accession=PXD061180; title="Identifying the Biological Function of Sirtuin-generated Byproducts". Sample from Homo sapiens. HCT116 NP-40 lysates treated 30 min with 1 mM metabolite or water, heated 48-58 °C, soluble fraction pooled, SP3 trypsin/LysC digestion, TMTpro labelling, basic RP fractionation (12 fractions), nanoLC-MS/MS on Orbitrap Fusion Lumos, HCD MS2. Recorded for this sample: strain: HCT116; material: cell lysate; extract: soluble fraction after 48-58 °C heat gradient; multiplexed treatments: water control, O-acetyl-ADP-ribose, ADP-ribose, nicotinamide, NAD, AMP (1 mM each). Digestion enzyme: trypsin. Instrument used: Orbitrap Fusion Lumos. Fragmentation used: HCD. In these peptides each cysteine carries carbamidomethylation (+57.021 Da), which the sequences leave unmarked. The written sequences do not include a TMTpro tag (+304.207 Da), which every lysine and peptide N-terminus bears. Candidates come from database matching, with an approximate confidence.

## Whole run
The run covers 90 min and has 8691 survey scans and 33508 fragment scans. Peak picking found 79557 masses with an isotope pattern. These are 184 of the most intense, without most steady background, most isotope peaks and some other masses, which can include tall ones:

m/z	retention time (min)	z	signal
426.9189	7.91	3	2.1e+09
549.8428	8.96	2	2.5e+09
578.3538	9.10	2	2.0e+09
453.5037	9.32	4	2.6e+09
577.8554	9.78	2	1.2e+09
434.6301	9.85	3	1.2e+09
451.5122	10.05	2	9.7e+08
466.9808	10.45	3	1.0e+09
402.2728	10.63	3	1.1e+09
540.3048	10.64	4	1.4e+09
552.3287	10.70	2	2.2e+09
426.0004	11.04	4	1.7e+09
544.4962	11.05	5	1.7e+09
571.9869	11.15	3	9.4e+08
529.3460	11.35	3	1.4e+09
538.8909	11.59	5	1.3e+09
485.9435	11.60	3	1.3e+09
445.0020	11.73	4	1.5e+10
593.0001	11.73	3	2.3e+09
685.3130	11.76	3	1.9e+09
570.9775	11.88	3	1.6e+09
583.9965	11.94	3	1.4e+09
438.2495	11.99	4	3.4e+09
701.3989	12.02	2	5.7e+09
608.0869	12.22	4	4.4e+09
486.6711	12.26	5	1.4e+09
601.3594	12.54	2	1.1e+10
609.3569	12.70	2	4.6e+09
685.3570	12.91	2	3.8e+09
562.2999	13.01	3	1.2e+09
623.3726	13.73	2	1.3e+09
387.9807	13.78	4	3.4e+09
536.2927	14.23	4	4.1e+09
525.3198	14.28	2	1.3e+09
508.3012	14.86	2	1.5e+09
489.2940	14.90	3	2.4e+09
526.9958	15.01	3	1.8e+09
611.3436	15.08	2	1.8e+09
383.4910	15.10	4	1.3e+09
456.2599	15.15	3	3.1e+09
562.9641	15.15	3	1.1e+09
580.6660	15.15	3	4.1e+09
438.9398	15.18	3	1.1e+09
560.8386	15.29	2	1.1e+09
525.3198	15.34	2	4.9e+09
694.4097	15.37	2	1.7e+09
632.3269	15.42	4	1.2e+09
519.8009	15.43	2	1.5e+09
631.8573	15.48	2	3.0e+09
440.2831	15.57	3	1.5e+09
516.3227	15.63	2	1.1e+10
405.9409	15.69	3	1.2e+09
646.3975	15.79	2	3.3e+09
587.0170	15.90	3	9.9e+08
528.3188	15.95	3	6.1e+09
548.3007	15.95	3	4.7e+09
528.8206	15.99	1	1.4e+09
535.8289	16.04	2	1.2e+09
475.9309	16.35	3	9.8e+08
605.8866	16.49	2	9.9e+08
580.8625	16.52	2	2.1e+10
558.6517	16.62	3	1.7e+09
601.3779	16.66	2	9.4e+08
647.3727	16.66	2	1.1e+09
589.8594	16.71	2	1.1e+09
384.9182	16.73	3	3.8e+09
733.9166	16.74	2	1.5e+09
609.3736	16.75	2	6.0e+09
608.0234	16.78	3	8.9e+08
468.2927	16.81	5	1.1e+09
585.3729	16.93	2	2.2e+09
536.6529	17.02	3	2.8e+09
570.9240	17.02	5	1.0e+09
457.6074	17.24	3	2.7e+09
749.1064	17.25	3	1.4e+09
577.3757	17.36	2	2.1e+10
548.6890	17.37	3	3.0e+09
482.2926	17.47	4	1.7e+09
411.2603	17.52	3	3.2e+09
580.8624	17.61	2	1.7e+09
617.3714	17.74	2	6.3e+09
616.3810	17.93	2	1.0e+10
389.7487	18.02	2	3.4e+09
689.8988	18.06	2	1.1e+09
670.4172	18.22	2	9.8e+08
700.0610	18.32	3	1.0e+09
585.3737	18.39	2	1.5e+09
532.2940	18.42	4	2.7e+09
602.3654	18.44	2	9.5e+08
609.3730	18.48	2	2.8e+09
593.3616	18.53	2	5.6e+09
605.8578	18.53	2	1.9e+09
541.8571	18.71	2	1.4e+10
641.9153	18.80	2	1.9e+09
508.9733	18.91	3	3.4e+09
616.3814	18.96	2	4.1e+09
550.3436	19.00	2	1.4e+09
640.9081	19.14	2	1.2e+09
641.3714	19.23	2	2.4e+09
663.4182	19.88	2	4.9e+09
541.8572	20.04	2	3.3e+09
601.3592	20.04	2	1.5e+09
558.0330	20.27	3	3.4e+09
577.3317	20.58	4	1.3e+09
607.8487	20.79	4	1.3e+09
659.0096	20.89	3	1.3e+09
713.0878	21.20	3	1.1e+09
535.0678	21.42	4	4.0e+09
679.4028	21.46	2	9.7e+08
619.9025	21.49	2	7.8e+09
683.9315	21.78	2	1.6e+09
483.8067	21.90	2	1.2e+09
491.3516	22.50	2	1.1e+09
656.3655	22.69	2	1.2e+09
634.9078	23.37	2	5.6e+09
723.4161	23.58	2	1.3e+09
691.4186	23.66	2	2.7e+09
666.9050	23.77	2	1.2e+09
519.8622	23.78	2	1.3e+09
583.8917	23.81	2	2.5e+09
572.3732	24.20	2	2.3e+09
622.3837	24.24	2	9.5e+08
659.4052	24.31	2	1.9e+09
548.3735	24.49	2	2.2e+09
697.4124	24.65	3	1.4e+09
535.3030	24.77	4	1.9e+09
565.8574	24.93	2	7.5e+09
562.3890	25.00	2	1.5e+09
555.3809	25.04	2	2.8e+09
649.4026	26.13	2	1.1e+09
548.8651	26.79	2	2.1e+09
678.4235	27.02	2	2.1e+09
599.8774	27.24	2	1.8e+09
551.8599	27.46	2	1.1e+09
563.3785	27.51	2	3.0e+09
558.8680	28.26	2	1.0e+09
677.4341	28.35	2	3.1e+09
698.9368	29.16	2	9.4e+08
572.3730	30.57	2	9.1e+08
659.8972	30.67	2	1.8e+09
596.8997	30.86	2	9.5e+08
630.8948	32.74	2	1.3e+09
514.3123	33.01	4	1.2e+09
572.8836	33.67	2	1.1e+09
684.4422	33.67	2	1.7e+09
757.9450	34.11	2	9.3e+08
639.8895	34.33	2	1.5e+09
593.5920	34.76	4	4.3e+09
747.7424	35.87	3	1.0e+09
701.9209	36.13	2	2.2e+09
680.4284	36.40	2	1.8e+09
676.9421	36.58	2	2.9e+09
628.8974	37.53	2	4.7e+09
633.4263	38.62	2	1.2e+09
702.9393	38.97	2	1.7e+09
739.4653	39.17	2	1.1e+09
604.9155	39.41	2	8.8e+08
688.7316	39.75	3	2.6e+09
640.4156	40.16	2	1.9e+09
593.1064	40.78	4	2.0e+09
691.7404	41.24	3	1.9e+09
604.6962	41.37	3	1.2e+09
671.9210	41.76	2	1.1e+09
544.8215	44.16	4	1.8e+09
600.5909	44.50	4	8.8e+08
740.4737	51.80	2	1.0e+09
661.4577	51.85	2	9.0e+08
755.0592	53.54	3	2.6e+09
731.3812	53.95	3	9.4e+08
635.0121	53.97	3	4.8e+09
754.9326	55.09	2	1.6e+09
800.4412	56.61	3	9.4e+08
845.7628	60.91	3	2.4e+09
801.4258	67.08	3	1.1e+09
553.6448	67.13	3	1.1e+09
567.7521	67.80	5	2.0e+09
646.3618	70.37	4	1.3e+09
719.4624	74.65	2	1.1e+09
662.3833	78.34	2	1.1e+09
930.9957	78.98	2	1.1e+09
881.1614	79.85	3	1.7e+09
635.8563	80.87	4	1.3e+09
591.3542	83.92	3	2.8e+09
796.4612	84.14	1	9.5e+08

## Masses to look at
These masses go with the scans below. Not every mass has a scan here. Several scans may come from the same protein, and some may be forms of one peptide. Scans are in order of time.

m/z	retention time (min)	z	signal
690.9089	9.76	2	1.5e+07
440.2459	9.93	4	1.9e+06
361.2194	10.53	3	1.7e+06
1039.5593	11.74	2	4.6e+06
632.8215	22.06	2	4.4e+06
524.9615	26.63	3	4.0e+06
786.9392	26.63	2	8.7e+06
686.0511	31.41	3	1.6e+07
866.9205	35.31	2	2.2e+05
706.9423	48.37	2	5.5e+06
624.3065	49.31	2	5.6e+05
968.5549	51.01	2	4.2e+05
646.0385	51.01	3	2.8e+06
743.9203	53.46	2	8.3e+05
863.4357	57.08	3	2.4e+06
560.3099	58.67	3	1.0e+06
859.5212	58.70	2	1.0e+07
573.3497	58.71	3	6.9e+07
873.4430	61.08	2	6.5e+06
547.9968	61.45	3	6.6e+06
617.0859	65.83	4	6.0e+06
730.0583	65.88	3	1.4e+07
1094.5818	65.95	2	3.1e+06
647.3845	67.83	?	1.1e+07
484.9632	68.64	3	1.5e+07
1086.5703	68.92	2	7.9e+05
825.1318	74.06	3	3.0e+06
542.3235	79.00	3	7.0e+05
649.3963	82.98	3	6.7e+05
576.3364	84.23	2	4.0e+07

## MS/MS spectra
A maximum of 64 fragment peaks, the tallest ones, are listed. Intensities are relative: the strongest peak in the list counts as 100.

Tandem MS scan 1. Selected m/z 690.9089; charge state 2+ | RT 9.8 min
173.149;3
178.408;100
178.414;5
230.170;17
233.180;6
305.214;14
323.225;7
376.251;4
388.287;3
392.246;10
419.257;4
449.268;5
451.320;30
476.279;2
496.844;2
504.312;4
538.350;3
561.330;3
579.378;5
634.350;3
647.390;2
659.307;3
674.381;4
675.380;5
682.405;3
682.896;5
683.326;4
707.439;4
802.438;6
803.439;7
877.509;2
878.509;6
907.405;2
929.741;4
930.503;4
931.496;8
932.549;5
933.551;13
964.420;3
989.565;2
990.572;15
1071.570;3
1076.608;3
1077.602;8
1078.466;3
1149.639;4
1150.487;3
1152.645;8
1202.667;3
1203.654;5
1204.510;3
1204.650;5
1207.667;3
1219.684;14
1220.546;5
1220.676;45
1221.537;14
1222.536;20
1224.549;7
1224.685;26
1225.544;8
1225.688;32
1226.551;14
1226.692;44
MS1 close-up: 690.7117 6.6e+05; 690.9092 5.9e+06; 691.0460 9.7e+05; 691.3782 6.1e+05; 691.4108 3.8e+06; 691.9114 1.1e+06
Call: SGPGAQQK - tentative, 55%
From: CAP-Gly domain-containing linker protein 2 (CLIP2, Q9UDT6), if the peptide is right
Peak annotations: 305.214 -> whole tag, 392.246 -> b1, 449.268 -> b2, 451.320 -> y1, 579.378 -> y2, 674.381 -> b5, 707.439 -> y3, 802.438 -> b6, 930.503 -> b7, 932.549 -> y6, 989.565 -> y7

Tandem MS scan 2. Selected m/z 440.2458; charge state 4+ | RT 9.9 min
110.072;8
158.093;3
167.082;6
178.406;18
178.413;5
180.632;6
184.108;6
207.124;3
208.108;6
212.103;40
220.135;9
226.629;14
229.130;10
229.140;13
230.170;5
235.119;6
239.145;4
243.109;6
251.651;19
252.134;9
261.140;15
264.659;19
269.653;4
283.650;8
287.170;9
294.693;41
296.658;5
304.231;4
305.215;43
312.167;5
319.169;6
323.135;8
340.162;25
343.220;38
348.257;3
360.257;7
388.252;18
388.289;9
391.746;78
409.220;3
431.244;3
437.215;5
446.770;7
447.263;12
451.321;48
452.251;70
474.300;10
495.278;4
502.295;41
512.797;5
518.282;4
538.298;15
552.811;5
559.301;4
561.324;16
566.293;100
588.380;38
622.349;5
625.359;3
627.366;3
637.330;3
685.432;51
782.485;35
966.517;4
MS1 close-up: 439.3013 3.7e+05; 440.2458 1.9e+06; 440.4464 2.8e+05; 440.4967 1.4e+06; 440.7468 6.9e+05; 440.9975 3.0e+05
Call: M[Oxidation]NAPNQPPHK - confident, 99%
From: Mitogen-activated protein kinase kinase kinase 4 (MAP3K4, Q9Y6R4)
Peak annotations: 110.072 -> immonium H, 184.108 -> int(PN-CO), 207.124 -> int(PH-CO), 212.103 -> int(PN), 235.119 -> int(PH), 243.109 -> int(NQ), 294.693 -> y2++, 305.215 -> whole tag, 340.162 -> int(PNQ), 343.220 -> y3++, 391.746 -> y4++, 437.215 -> int(PNQP), 447.263 -> y5-NH3++, 451.321 -> y1, 452.251 -> b1, 502.295 -> b2-CH4SO, 512.797 -> y6++, 538.298 -> a2, 552.811 -> y7-NH3++, 561.324 -> y7++, 566.293 -> b2, 588.380 -> y2, 637.330 -> b3, 685.432 -> y3, 782.485 -> y4

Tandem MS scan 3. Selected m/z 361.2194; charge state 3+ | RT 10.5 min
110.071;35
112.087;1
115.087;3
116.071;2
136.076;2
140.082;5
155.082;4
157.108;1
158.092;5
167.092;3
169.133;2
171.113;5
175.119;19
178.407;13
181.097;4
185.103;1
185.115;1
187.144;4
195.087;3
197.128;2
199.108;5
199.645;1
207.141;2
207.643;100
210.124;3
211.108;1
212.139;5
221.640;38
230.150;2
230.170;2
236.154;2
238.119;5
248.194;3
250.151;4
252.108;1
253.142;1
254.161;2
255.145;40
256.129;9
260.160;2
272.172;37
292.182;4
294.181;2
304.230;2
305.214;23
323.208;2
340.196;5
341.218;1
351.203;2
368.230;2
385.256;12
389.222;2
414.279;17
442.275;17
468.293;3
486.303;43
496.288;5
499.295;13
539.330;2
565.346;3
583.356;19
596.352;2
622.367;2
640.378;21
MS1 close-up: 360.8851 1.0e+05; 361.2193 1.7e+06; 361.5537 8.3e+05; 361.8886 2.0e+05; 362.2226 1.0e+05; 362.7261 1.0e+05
Call: HGPTIPR - confident, 99%
From: Protein salvador homolog 1 (SAV1, Q9H4B6)
Peak annotations: 110.071 -> immonium H, 112.087 -> immonium R-NH3, 155.082 -> int(GP), 157.108 -> y1-H2O, 158.092 -> y1-NH3, 171.113 -> int(PT-CO), 175.119 -> y1, 181.097 -> int(PT-H2O), 199.108 -> int(PT), 221.640 -> b1++, 238.119 -> int(GPT-H2O), 250.151 -> b2++, 254.161 -> y2-H2O, 255.145 -> y2-NH3, 256.129 -> int(GPT), 272.172 -> y2, 292.182 -> y5++, 305.214 -> whole tag, 340.196 -> b4-H2O++, 368.230 -> y3-NH3, 385.256 -> y3, 414.279 -> a1, 442.275 -> b1, 468.293 -> y4-H2O, 486.303 -> y4, 499.295 -> b2, 565.346 -> y5-H2O, 583.356 -> y5, 596.352 -> b3, 622.367 -> y6-H2O, 640.378 -> y6

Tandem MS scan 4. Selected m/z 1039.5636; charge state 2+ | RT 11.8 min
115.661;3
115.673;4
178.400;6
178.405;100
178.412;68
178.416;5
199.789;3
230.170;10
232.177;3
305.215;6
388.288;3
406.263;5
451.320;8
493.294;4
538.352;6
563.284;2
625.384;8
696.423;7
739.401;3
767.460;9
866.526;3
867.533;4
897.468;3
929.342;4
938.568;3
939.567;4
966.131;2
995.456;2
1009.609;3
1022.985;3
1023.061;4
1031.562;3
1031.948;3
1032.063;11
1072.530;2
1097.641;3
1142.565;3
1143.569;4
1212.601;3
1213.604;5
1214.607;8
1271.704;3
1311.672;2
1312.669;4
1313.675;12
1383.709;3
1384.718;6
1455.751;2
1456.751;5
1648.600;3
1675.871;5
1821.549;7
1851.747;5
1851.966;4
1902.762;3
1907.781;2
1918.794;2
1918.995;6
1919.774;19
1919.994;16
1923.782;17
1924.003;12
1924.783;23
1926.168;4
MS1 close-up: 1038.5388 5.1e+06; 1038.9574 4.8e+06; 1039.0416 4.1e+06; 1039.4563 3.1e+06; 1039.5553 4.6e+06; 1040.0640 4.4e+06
Call: TSTGSASSSAAVAASSK - fairly confident, 90%
From: CAP-Gly domain-containing linker protein 2 (CLIP2, Q9UDT6)
Peak annotations: 305.215 -> whole tag, 406.263 -> b1, 451.320 -> y1, 493.294 -> b2, 538.352 -> y2, 625.384 -> y3, 696.423 -> y4, 767.460 -> y5, 866.526 -> y6, 1212.601 -> b11, 1311.672 -> b12

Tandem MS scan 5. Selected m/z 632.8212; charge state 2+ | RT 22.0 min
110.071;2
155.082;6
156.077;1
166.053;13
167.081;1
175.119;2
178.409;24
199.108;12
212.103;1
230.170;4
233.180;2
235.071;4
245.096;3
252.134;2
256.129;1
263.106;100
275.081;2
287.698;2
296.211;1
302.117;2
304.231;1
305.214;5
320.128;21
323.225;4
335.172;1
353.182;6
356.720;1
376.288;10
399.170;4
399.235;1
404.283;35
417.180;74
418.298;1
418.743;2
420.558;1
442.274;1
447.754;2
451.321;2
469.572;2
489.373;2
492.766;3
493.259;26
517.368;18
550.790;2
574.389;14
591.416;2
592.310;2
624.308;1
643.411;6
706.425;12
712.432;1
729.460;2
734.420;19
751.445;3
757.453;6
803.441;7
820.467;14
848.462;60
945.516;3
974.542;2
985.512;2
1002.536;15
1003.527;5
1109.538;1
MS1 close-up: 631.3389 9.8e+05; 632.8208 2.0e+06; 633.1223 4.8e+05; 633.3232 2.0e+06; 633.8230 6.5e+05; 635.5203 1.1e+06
Call: VLGCNPGPM[Oxidation] - confident, 99%
From: Endoribonuclease LACTB2 (LACTB2, Q53H82)
Peak annotations: 155.082 -> int(PG), 166.053 -> y1, 199.108 -> y2-CH4SO, 212.103 -> int(NP), 245.096 -> y2-H2O, 252.134 -> int(PGP), 256.129 -> y3-CH4SO, 263.106 -> y2, 275.081 -> int(CN), 302.117 -> y3-H2O, 305.214 -> whole tag, 320.128 -> y3, 353.182 -> y4-CH4SO, 376.288 -> a1, 399.170 -> y4-H2O, 404.283 -> b1, 417.180 -> y4, 489.373 -> a2, 517.368 -> b2, 574.389 -> b3, 624.308 -> parent-NH3++, 706.425 -> a4, 734.420 -> b4, 820.467 -> a5, 848.462 -> b5, 945.516 -> b6, 974.542 -> a7, 985.512 -> b7-NH3, 1002.536 -> b7

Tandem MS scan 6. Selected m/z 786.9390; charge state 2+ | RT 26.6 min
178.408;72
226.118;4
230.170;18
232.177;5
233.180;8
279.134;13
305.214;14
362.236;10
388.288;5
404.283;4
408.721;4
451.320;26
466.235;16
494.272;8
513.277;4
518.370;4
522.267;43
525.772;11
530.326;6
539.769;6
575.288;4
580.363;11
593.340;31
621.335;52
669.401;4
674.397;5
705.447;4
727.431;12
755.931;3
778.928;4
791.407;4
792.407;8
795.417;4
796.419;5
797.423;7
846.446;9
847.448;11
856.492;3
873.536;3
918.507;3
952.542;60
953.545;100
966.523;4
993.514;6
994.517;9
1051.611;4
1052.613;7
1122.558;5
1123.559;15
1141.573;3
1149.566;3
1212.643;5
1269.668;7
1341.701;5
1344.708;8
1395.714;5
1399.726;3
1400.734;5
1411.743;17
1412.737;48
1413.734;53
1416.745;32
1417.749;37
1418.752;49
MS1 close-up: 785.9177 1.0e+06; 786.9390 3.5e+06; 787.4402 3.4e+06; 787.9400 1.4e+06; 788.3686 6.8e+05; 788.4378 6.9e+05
Call: GCVPQFEK - confident, 99%
From: Tetraspanin-5 (TSPAN5, P62079)
Peak annotations: 305.214 -> whole tag, 362.236 -> b1, 451.320 -> y1, 494.272 -> a2, 522.267 -> b2, 580.363 -> y2, 593.340 -> a3, 621.335 -> b3, 727.431 -> y3, 846.446 -> b5, 952.542 -> y5, 993.514 -> b6, 1051.611 -> y6, 1122.558 -> b7

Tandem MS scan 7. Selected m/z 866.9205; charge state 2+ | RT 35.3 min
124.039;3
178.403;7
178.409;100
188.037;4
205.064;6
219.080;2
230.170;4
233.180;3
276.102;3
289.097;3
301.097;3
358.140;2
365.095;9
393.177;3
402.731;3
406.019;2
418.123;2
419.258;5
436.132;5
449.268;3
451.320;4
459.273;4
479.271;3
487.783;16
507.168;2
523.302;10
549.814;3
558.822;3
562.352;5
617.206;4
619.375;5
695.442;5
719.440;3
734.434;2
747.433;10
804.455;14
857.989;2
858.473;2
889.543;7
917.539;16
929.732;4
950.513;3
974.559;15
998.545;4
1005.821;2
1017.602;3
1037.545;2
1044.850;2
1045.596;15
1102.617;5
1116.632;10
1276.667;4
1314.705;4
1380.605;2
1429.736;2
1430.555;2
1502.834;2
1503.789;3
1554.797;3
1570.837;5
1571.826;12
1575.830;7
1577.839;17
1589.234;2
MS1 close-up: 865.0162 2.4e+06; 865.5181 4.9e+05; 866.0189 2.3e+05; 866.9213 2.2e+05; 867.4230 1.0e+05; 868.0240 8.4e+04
Call: no reliable match

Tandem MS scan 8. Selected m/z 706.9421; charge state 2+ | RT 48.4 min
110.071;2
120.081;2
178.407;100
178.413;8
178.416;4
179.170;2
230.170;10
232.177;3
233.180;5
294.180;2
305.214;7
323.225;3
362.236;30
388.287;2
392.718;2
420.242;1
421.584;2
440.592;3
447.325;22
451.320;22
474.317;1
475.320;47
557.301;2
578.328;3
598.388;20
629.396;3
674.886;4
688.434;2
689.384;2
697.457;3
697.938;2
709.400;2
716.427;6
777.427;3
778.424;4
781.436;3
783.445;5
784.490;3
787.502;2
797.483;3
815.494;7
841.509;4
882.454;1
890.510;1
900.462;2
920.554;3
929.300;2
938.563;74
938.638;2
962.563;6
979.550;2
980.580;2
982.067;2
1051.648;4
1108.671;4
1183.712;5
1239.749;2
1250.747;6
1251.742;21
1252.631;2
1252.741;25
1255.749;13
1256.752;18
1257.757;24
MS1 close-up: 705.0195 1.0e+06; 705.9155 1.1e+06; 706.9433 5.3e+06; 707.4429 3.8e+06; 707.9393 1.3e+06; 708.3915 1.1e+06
Call: GIPGSVFK - confident, 99%
From: Glycine dehydrogenase (decarboxylating), mitochondrial (GLDC, P23378)
Peak annotations: 120.081 -> immonium F, 305.214 -> whole tag, 362.236 -> b1, 447.325 -> a2, 451.320 -> y1, 475.320 -> b2, 598.388 -> y2, 629.396 -> b4, 688.434 -> a5, 697.457 -> y3, 697.938 -> parent-H2O++, 716.427 -> b5, 784.490 -> y4, 787.502 -> a6, 797.483 -> b6-H2O, 815.494 -> b6, 841.509 -> y5, 920.554 -> y6-H2O, 938.563 -> y6, 962.563 -> b7, 1051.648 -> y7

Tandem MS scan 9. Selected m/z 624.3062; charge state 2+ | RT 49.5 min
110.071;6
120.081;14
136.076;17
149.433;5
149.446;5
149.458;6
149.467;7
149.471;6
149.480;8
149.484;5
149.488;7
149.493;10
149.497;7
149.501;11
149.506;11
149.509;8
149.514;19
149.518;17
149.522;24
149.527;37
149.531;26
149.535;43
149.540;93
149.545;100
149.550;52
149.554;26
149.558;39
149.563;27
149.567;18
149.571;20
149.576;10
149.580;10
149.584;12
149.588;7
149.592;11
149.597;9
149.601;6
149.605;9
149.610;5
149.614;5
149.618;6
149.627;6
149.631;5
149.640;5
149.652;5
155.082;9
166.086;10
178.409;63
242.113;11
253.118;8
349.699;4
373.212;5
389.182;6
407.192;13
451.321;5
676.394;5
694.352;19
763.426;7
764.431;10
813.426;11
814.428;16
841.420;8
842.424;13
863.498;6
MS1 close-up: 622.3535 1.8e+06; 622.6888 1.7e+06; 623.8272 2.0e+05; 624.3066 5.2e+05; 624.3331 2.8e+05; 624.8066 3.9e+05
Call: TCAGFPGSF - tentative, 60%
From: Alpha-galactosidase A (GLA, P06280), if the peptide is right
Peak annotations: 120.081 -> immonium F, 166.086 -> y1, 253.118 -> y2, 389.182 -> y4-H2O, 407.192 -> y4, 694.352 -> b4, 813.426 -> a5, 841.420 -> b5

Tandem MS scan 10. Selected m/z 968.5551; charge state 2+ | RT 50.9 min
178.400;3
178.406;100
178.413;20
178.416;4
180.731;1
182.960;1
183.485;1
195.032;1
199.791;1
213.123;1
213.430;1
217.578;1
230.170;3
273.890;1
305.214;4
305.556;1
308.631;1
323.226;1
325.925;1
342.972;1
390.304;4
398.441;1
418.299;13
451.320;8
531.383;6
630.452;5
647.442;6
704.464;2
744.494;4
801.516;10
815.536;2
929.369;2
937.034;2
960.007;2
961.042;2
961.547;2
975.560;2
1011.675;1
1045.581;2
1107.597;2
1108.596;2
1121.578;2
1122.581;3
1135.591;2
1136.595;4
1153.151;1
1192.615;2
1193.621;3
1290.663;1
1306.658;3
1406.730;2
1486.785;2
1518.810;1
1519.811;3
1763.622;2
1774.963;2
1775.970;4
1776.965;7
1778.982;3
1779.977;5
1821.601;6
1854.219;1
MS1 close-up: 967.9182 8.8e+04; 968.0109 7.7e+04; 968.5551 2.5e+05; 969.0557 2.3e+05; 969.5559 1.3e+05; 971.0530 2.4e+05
Call: ILVNACCPGPVK - confident, 99%
From: Carbonyl reductase [NADPH] 3 (CBR3, O75828)
Peak annotations: 305.214 -> whole tag, 390.304 -> a1, 418.299 -> b1, 451.320 -> y1, 531.383 -> b2, 630.452 -> b3, 647.442 -> y3, 704.464 -> y4, 744.494 -> b4, 801.516 -> y5, 815.536 -> b5, 961.547 -> y6, 975.560 -> b6, 1107.597 -> a7, 1108.596 -> a7 isotope, 1121.578 -> y7, 1122.581 -> y7 isotope, 1135.591 -> b7, 1192.615 -> y8, 1306.658 -> y9, 1518.810 -> y11

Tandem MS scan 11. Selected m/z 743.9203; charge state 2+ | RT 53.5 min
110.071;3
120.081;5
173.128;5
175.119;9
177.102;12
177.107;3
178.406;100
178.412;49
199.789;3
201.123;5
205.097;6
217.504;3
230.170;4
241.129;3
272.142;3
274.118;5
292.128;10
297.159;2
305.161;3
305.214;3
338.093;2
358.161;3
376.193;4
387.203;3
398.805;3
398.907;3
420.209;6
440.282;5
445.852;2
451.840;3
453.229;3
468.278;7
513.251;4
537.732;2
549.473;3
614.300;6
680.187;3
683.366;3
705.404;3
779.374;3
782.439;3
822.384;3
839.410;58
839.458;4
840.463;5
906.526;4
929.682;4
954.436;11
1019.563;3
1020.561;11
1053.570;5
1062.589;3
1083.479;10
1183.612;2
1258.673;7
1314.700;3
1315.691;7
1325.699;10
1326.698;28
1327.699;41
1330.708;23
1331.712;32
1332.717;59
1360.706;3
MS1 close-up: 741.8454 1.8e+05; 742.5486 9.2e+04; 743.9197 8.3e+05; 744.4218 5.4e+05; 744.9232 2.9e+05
Call: YNTVGVNIFR - fairly confident, 90%
From: UDP-glucose:glycoprotein glucosyltransferase 2 (UGGT2, Q9NYU1)
Peak annotations: 120.081 -> immonium F, 175.119 -> y1, 305.161 -> y2-NH3, 305.214 -> whole tag, 440.282 -> a1, 468.278 -> b1, 683.366 -> b3, 705.404 -> y6, 782.439 -> b4, 839.458 -> b5, 1019.563 -> y9

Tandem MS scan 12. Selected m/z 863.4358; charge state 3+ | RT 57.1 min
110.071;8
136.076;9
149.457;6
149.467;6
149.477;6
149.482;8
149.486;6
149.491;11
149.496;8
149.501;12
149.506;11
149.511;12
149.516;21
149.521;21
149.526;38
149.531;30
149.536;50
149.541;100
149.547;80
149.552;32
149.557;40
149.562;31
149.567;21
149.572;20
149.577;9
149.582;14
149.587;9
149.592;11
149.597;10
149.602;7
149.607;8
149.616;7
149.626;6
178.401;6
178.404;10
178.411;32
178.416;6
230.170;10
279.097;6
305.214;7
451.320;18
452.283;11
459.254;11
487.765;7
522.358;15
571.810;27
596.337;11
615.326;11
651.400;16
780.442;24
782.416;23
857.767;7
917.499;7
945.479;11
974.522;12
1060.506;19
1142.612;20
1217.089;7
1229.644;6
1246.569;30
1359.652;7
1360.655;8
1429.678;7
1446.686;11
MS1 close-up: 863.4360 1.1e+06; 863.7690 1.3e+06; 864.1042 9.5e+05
Call: FSGWYDADLSPAGHEEAK - confident, 99%
From: Phosphoglycerate mutase 1 (PGAM1, P18669)
Peak annotations: 110.071 -> immonium H, 136.076 -> immonium Y, 305.214 -> whole tag, 451.320 -> y1, 452.283 -> b1, 459.254 -> y5++, 487.765 -> y6++, 522.358 -> y2, 571.810 -> y8++, 596.337 -> b3, 615.326 -> y9++, 651.400 -> y3, 780.442 -> y4, 782.416 -> b4, 857.767 -> parent-NH3+++, 917.499 -> y5, 945.479 -> b5, 974.522 -> y6, 1060.506 -> b6, 1142.612 -> y8, 1229.644 -> y9, 1246.569 -> b8, 1359.652 -> b9, 1360.655 -> b9 isotope, 1446.686 -> b10

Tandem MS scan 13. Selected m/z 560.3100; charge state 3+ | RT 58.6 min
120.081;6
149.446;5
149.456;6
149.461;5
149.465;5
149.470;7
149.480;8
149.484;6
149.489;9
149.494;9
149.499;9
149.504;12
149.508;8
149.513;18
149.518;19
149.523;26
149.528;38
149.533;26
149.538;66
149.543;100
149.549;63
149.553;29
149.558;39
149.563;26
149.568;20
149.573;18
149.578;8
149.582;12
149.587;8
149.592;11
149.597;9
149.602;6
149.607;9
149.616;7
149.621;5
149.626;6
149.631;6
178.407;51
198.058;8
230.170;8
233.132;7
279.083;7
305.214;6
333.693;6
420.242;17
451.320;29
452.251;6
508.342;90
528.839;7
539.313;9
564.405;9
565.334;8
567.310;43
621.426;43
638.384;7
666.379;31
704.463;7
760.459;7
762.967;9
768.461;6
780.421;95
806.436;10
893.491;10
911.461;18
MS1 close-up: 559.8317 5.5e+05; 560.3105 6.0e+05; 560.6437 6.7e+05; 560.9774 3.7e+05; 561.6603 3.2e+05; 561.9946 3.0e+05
Call: DFVNMM[Oxidation]LGK - confident, 99%
From: Allograft inflammatory factor 1-like (AIF1L, Q9BQI0)
Peak annotations: 120.081 -> immonium F, 305.214 -> whole tag, 420.242 -> b1, 451.320 -> y1, 508.342 -> y2, 539.313 -> a2, 567.310 -> b2, 621.426 -> y3, 638.384 -> a3, 666.379 -> b3, 704.463 -> y4-CH4SO, 768.461 -> y4, 780.421 -> b4, 911.461 -> b5

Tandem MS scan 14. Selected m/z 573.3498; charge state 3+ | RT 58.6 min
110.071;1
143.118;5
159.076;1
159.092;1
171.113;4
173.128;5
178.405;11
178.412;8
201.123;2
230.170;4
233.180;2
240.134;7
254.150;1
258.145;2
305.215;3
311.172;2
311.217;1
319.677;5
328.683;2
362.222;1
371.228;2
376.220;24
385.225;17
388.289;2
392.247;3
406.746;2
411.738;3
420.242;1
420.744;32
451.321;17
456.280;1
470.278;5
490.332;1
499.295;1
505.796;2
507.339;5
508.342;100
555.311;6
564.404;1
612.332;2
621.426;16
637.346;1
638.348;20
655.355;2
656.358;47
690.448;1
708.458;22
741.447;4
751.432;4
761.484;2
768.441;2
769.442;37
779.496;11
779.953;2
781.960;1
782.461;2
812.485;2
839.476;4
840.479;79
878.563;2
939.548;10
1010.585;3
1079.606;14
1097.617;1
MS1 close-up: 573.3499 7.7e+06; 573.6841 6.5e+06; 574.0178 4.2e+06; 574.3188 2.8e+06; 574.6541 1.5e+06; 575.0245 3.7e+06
Call: SYTIAVASLGK - confident, 99%
From: Alpha-galactosidase A (GLA, P06280)
Peak annotations: 143.118 -> int(AV-CO), 159.076 -> int(AS), 171.113 -> int(AV), 173.128 -> int(SL-CO), 201.123 -> int(SL), 240.134 -> int(VAS-H2O), 258.145 -> int(VAS), 305.215 -> whole tag, 311.217 -> y3++, 371.228 -> int(VASL), 392.247 -> b1, 451.321 -> y1, 490.332 -> y2-H2O, 508.342 -> y2, 555.311 -> b2, 621.426 -> y3, 638.348 -> b3-H2O, 656.358 -> b3, 690.448 -> y4-H2O, 708.458 -> y4, 741.447 -> a4, 751.432 -> b4-H2O, 761.484 -> y5-H2O, 769.442 -> b4, 779.496 -> y5, 812.485 -> a5, 840.479 -> b5, 878.563 -> y6, 939.548 -> b6, 1010.585 -> b7, 1079.606 -> b8-H2O, 1097.617 -> b8

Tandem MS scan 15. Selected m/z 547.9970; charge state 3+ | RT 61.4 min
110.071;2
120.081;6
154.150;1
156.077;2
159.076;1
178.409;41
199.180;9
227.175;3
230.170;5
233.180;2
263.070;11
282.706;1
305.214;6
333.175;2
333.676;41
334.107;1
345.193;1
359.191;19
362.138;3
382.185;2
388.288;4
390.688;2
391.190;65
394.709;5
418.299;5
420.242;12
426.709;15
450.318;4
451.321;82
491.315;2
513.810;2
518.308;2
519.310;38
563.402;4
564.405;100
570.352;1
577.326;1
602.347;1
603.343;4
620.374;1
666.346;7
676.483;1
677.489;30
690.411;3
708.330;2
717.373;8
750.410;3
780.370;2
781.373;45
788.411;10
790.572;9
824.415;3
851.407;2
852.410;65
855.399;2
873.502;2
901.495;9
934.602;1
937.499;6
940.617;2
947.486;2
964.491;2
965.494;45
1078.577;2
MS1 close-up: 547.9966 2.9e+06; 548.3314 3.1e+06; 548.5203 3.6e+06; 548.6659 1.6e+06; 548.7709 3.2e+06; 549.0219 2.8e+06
Call: DVM[Oxidation]DALILK - confident, 99%
From: Leucine-rich repeat-containing protein 47 (LRRC47, Q8N1G4)
Peak annotations: 199.180 -> int(LI-CO), 227.175 -> int(LI), 263.070 -> int(M[Oxidation]D), 282.706 -> y2++, 305.214 -> whole tag, 334.107 -> int(M[Oxidation]DA), 362.138 -> int(VM[Oxidation]D), 420.242 -> b1, 451.321 -> y1, 491.315 -> a2, 519.310 -> b2, 564.405 -> y2, 602.347 -> b3-CH4SO, 666.346 -> b3, 677.489 -> y3, 717.373 -> b4-CH4SO, 781.373 -> b4, 788.411 -> b5-CH4SO, 790.572 -> y4, 824.415 -> a5, 852.410 -> b5, 901.495 -> b6-CH4SO, 937.499 -> a6, 947.486 -> b6-H2O, 965.494 -> b6, 1078.577 -> b7

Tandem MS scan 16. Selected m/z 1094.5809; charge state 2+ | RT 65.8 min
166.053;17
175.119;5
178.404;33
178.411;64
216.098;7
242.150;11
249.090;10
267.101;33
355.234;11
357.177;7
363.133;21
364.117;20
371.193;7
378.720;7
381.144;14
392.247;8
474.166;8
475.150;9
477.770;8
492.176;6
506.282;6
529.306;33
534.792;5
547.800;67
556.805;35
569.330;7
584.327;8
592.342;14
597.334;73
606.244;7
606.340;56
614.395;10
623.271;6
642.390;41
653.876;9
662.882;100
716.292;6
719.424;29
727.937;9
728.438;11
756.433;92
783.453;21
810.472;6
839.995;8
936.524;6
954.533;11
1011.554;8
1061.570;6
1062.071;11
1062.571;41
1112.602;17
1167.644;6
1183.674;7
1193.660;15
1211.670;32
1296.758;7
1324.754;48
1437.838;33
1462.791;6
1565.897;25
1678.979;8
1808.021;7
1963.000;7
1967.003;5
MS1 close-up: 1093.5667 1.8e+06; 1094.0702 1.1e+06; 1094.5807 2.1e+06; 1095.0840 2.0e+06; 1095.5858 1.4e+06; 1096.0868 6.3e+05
Call: SHINPTGTVLLQLENTM[Oxidation] - confident, 99%
From: Alpha-galactosidase A (GLA, P06280)
Peak annotations: 166.053 -> y1, 216.098 -> int(NT), 242.150 -> int(LQ), 249.090 -> y2-H2O, 267.101 -> y2, 355.234 -> int(LLQ), 357.177 -> int(LEN), 363.133 -> y3-H2O, 364.117 -> y3-NH3, 371.193 -> int(QLE), 381.144 -> y3, 392.247 -> b1, 492.176 -> y4-H2O, 529.306 -> b2, 547.800 -> b8-H2O++, 556.805 -> b8++, 569.330 -> int(PTGTVL), 597.334 -> b9-H2O++, 606.244 -> y5-NH3, 606.340 -> b9++, 614.395 -> a3, 623.271 -> y5, 642.390 -> b3, 653.876 -> b10-H2O++, 662.882 -> b10++, 719.424 -> b11++, 728.438 -> a4, 756.433 -> b4, 783.453 -> b12++, 839.995 -> b13++, 936.524 -> b6-H2O, 954.533 -> b6, 1011.554 -> b7, 1112.602 -> b8, 1183.674 -> a9, 1193.660 -> b9-H2O, 1211.670 -> b9, 1296.758 -> a10, 1324.754 -> b10, 1437.838 -> b11, 1565.897 -> b12, 1678.979 -> b13, 1808.021 -> b14

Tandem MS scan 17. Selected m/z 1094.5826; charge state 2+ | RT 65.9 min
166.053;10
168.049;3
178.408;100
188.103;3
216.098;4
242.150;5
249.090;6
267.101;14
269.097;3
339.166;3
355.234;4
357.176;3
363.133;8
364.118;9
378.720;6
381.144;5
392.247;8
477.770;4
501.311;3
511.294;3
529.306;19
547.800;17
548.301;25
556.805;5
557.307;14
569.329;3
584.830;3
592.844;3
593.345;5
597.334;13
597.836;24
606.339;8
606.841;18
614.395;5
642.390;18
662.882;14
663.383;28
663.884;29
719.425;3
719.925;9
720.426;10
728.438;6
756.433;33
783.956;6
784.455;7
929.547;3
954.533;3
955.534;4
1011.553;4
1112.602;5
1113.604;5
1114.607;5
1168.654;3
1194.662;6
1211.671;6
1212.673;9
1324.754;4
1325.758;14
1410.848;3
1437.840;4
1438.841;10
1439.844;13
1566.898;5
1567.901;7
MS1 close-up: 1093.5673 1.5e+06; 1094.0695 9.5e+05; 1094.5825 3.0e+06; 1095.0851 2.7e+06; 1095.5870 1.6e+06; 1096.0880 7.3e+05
Same precursor as scan 16 and at about the same time. Shared peaks include scan 16's b9++, b10, b10++, b11, b11++, y1, y2 and y3.
Call: SHINPTGTVLLQLENTM[Oxidation] - confident, 99%
From: Alpha-galactosidase A (GLA, P06280)
Peak annotations: 166.053 -> y1, 188.103 -> int(NT-CO), 216.098 -> int(NT), 242.150 -> int(LQ), 249.090 -> y2-H2O, 267.101 -> y2, 339.166 -> int(LEN-H2O), 355.234 -> int(LLQ), 357.176 -> int(LEN), 363.133 -> y3-H2O, 364.118 -> y3-NH3, 381.144 -> y3, 392.247 -> b1, 501.311 -> a2, 511.294 -> b2-H2O, 529.306 -> b2, 547.800 -> b8-H2O++, 556.805 -> b8++, 569.329 -> int(PTGTVL), 597.334 -> b9-H2O++, 606.339 -> b9++, 614.395 -> a3, 642.390 -> b3, 662.882 -> b10++, 719.425 -> b11++, 728.438 -> a4, 756.433 -> b4, 954.533 -> b6, 1011.553 -> b7, 1112.602 -> b8, 1113.604 -> b8 isotope, 1114.607 -> b8 2nd isotope, 1211.671 -> b9, 1324.754 -> b10, 1437.840 -> b11

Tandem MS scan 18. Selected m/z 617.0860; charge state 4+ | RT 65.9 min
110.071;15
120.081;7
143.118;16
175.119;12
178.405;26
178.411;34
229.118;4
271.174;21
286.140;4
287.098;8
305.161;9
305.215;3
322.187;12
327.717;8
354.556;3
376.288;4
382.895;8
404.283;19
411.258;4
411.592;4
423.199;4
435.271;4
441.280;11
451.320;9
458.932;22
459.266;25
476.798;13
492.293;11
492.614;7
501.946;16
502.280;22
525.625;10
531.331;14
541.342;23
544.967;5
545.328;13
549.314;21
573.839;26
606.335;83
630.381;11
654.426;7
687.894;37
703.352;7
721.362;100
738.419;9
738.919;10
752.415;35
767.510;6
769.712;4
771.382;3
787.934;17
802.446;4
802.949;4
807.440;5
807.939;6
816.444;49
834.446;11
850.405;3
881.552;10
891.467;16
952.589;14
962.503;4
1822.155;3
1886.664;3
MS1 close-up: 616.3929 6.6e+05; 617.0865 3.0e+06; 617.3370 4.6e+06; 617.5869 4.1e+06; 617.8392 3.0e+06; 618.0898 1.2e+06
Call: VHLLNAHGLDEAGIDGGGIFR - confident, 99%
From: Ubiquitin-protein ligase E3C (UBE3C, Q15386)
Peak annotations: 110.071 -> immonium H, 120.081 -> immonium F, 175.119 -> y1, 229.118 -> int(LD), 271.174 -> b2++, 286.140 -> int(GLD), 287.098 -> int(DGGG), 305.161 -> y2-NH3, 305.215 -> whole tag, 322.187 -> y2, 327.717 -> b3++, 376.288 -> a1, 382.895 -> b8+++, 404.283 -> b1, 423.199 -> int(HGLD), 435.271 -> y3, 441.280 -> b5++, 458.932 -> b10+++, 459.266 -> b10+++ isotope, 476.798 -> b6++, 492.293 -> y4, 501.946 -> b11+++, 502.280 -> b11+++ isotope, 525.625 -> b12+++, 541.342 -> b2, 545.328 -> b7++, 549.314 -> y5, 573.839 -> b8++, 606.335 -> y6, 630.381 -> b9++, 654.426 -> b3, 687.894 -> b10++, 703.352 -> y7-H2O, 721.362 -> y7, 752.415 -> b11++, 767.510 -> b4, 787.934 -> b12++, 807.440 -> b13-H2O++, 807.939 -> b13-NH3++, 816.444 -> b13++, 834.446 -> y8, 881.552 -> b5, 891.467 -> y9, 952.589 -> b6, 962.503 -> y10

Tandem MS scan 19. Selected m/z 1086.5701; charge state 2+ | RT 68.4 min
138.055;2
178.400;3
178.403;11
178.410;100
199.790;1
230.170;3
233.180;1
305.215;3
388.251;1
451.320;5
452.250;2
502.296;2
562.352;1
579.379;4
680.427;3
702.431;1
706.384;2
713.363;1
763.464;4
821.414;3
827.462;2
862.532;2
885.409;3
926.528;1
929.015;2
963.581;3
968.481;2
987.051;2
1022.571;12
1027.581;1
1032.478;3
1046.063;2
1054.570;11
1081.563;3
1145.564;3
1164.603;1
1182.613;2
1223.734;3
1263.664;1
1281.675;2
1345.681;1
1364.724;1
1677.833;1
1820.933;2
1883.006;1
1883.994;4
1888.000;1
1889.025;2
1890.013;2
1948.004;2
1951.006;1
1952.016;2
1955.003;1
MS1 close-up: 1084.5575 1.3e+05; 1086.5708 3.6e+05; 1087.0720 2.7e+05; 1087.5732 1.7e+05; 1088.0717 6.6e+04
Call: M[Oxidation]NFGDFLTVM[Oxidation]TQK - fairly confident, 90%
From: Centrin-2 (CETN2, P41208)
Peak annotations: 305.215 -> whole tag, 451.320 -> y1, 452.250 -> b1, 502.296 -> b2-CH4SO, 562.352 -> y2-NH3, 579.379 -> y2, 680.427 -> y3, 706.384 -> b4-CH4SO, 713.363 -> b3, 763.464 -> y4-CH4SO, 821.414 -> b5-CH4SO, 827.462 -> y4, 862.532 -> y5-CH4SO, 885.409 -> b5, 926.528 -> y5, 963.581 -> y6-CH4SO, 968.481 -> b6-CH4SO, 1027.581 -> y6, 1032.478 -> b6, 1054.570 -> parent-CH4SO++, 1081.563 -> b7-CH4SO, 1145.564 -> b7, 1182.613 -> b8-CH4SO, 1223.734 -> y8-CH4SO, 1281.675 -> b9-CH4SO, 1345.681 -> b9

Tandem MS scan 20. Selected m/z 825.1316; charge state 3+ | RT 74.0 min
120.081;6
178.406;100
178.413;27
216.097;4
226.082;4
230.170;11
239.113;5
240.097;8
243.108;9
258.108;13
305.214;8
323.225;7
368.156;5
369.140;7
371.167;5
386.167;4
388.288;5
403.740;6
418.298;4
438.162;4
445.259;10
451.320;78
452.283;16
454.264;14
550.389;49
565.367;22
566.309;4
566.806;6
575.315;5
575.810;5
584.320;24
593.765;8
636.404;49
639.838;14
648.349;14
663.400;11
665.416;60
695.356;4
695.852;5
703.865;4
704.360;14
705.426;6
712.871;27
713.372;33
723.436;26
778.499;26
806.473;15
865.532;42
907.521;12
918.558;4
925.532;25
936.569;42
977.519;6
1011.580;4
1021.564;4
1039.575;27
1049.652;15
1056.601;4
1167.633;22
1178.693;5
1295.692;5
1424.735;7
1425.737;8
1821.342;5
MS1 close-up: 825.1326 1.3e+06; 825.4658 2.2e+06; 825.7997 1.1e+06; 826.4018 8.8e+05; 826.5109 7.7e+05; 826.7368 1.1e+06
Call: FLASTTNQQEIASLDVK - confident, 99%
From: SWI/SNF-related matrix-associated actin-dependent regulator of chromatin subfamily D member 2 (SMARCD2, Q92925)
Peak annotations: 120.081 -> immonium F, 216.097 -> int(TN), 240.097 -> int(QE-H2O), 243.108 -> int(NQ), 258.108 -> int(QE), 305.214 -> whole tag, 368.156 -> int(QQE-H2O), 371.167 -> int(NQQ), 386.167 -> int(QQE), 451.320 -> y1, 452.283 -> b1, 550.389 -> y2, 565.367 -> b2, 636.404 -> b3, 665.416 -> y3, 705.426 -> b4-H2O, 723.436 -> b4, 778.499 -> y4, 806.473 -> b5-H2O, 865.532 -> y5, 907.521 -> b6-H2O, 918.558 -> y6-H2O, 925.532 -> b6, 936.569 -> y6, 1011.580 -> a7, 1021.564 -> b7-H2O, 1039.575 -> b7, 1049.652 -> y7, 1167.633 -> b8, 1178.693 -> y8, 1295.692 -> b9, 1424.735 -> b10, 1425.737 -> b10 isotope

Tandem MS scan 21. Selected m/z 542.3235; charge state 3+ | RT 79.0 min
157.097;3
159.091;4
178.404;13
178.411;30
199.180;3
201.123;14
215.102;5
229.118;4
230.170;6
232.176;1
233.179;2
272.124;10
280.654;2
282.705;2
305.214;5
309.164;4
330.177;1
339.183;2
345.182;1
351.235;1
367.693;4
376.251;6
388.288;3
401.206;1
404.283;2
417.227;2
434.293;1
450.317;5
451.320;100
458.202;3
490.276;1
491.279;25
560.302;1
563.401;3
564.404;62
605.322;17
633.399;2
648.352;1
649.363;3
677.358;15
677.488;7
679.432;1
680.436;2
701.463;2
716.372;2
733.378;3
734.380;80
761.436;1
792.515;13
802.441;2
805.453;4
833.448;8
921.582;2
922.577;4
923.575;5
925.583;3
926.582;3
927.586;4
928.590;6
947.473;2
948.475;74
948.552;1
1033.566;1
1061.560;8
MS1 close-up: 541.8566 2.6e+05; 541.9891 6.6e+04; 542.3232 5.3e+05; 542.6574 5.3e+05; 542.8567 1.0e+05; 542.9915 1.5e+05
Call: ADWGVDLLK - confident, 99%
From: Alpha-galactosidase A (GLA, P06280)
Peak annotations: 157.097 -> int(GV), 159.091 -> immonium W, 201.123 -> int(DL-CO), 215.102 -> int(VD), 229.118 -> int(DL), 272.124 -> int(GVD), 282.705 -> y2++, 305.214 -> whole tag, 376.251 -> b1, 434.293 -> y1-NH3, 451.320 -> y1, 458.202 -> int(DWGV), 491.279 -> b2, 564.404 -> y2, 649.363 -> a3, 677.358 -> b3, 677.488 -> y3, 716.372 -> b4-H2O, 734.380 -> b4, 792.515 -> y4, 805.453 -> a5, 833.448 -> b5, 948.475 -> b6, 1033.566 -> a7, 1061.560 -> b7

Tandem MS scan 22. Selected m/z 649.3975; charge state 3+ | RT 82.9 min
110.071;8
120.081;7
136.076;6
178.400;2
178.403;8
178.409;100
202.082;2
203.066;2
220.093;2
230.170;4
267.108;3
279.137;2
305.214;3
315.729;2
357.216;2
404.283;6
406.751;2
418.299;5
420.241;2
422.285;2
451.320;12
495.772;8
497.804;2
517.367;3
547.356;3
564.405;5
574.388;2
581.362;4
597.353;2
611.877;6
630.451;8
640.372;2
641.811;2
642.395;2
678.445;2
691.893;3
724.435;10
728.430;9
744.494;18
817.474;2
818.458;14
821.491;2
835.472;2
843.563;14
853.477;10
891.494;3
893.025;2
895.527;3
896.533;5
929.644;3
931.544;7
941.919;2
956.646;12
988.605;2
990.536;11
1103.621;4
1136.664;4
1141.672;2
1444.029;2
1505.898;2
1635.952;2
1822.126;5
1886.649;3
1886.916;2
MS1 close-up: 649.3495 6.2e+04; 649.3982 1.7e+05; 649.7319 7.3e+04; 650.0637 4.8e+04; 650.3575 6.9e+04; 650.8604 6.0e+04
Call: VLLNVIHECLK - confident, 99%
From: Mitogen-activated protein kinase kinase kinase 4 (MAP3K4, Q9Y6R4)
Peak annotations: 110.071 -> immonium H, 305.214 -> whole tag, 404.283 -> b1, 451.320 -> y1, 495.772 -> y5++, 517.367 -> b2, 547.356 -> b7++, 564.405 -> y2, 611.877 -> b8++, 630.451 -> b3, 691.893 -> b9++, 724.435 -> y3, 744.494 -> b4, 835.472 -> y4-H2O, 843.563 -> b5, 853.477 -> y4, 956.646 -> b6, 990.536 -> y5, 1103.621 -> y6

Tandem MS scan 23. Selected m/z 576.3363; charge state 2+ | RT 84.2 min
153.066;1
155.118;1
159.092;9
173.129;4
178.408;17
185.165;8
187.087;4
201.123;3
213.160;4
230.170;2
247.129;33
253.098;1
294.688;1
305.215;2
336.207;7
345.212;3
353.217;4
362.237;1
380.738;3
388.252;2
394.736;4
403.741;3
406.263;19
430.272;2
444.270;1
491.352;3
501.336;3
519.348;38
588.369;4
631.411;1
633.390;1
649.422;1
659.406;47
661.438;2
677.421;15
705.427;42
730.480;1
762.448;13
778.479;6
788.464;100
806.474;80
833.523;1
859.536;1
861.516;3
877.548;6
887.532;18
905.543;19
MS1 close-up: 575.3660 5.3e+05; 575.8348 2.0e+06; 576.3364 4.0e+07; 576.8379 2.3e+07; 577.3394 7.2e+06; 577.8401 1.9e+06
Call: TLWTVLD - confident, 98%
From: Phosphoglycerate mutase 1 (PGAM1, P18669) (or a close relative)
Peak annotations: 159.092 -> immonium W, 173.129 -> int(TV-CO), 185.165 -> int(VL-CO), 201.123 -> int(TV), 213.160 -> int(VL), 247.129 -> y2, 305.215 -> whole tag, 406.263 -> b1, 491.352 -> a2, 501.336 -> b2-H2O, 519.348 -> b2, 705.427 -> b3, 778.479 -> a4, 788.464 -> b4-H2O, 806.474 -> b4, 877.548 -> a5, 887.532 -> b5-H2O, 905.543 -> b5

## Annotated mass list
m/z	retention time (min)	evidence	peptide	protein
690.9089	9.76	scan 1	SGPGAQQK (uncertain)	CLIP2, if the peptide is right
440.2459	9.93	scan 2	M[Oxidation]NAPNQPPHK	MAP3K4
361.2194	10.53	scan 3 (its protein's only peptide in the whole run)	HGPTIPR	SAV1 (rests on one peptide)
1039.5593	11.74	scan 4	TSTGSASSSAAVAASSK	CLIP2
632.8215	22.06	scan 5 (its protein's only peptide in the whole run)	VLGCNPGPM[Oxidation]	LACTB2 (rests on one peptide)
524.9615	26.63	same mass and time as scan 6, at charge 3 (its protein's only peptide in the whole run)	GCVPQFEK	TSPAN5 (rests on one peptide)
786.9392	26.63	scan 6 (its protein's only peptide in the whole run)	GCVPQFEK	TSPAN5 (rests on one peptide)
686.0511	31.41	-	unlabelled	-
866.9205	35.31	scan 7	unlabelled	-
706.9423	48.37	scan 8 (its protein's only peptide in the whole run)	GIPGSVFK	GLDC (rests on one peptide)
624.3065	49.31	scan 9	TCAGFPGSF (uncertain)	GLA, if the peptide is right
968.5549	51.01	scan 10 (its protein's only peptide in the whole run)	ILVNACCPGPVK	CBR3 (rests on one peptide)
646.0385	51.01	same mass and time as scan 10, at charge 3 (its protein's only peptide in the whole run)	ILVNACCPGPVK	CBR3 (rests on one peptide)
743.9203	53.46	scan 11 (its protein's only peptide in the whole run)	YNTVGVNIFR	UGGT2 (rests on one peptide)
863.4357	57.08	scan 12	FSGWYDADLSPAGHEEAK	PGAM1
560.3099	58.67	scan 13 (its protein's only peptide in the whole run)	DFVNMM[Oxidation]LGK	AIF1L (rests on one peptide)
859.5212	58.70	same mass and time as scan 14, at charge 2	SYTIAVASLGK	GLA
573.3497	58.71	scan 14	SYTIAVASLGK	GLA
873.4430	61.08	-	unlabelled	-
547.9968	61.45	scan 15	DVM[Oxidation]DALILK	LRRC47
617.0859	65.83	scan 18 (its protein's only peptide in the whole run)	VHLLNAHGLDEAGIDGGGIFR	UBE3C (rests on one peptide)
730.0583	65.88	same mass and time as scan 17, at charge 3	SHINPTGTVLLQLENTM[Oxidation]	GLA
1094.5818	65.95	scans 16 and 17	SHINPTGTVLLQLENTM[Oxidation]	GLA
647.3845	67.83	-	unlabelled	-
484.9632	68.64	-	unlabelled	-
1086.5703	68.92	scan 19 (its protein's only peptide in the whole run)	M[Oxidation]NFGDFLTVM[Oxidation]TQK	CETN2 (rests on one peptide)
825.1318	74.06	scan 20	FLASTTNQQEIASLDVK	SMARCD2
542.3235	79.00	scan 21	ADWGVDLLK	GLA
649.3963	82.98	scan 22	VLLNVIHECLK	MAP3K4
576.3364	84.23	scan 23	TLWTVLD	PGAM1 (or a close relative)

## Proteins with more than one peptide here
- Scans 2 and 22: 2 peptides of Mitogen-activated protein kinase kinase kinase 4 (MAP3K4, Q9Y6R4). These scans cover residues 117-126 and 622-632 of its 1608 residues.
- Scans 12 and 23: 2 peptides of Phosphoglycerate mutase 1 (PGAM1, P18669). These scans cover residues 22-39 and 66-72 of its 254 residues. 1 of the peptides could also come from a close relative.
- Scans 14, 16, 17 and 21: 3 peptides of Alpha-galactosidase A (GLA, P06280). These scans cover residues 160-168, 364-374 and 405-421 of its 429 residues. Scan 9 may belong here too.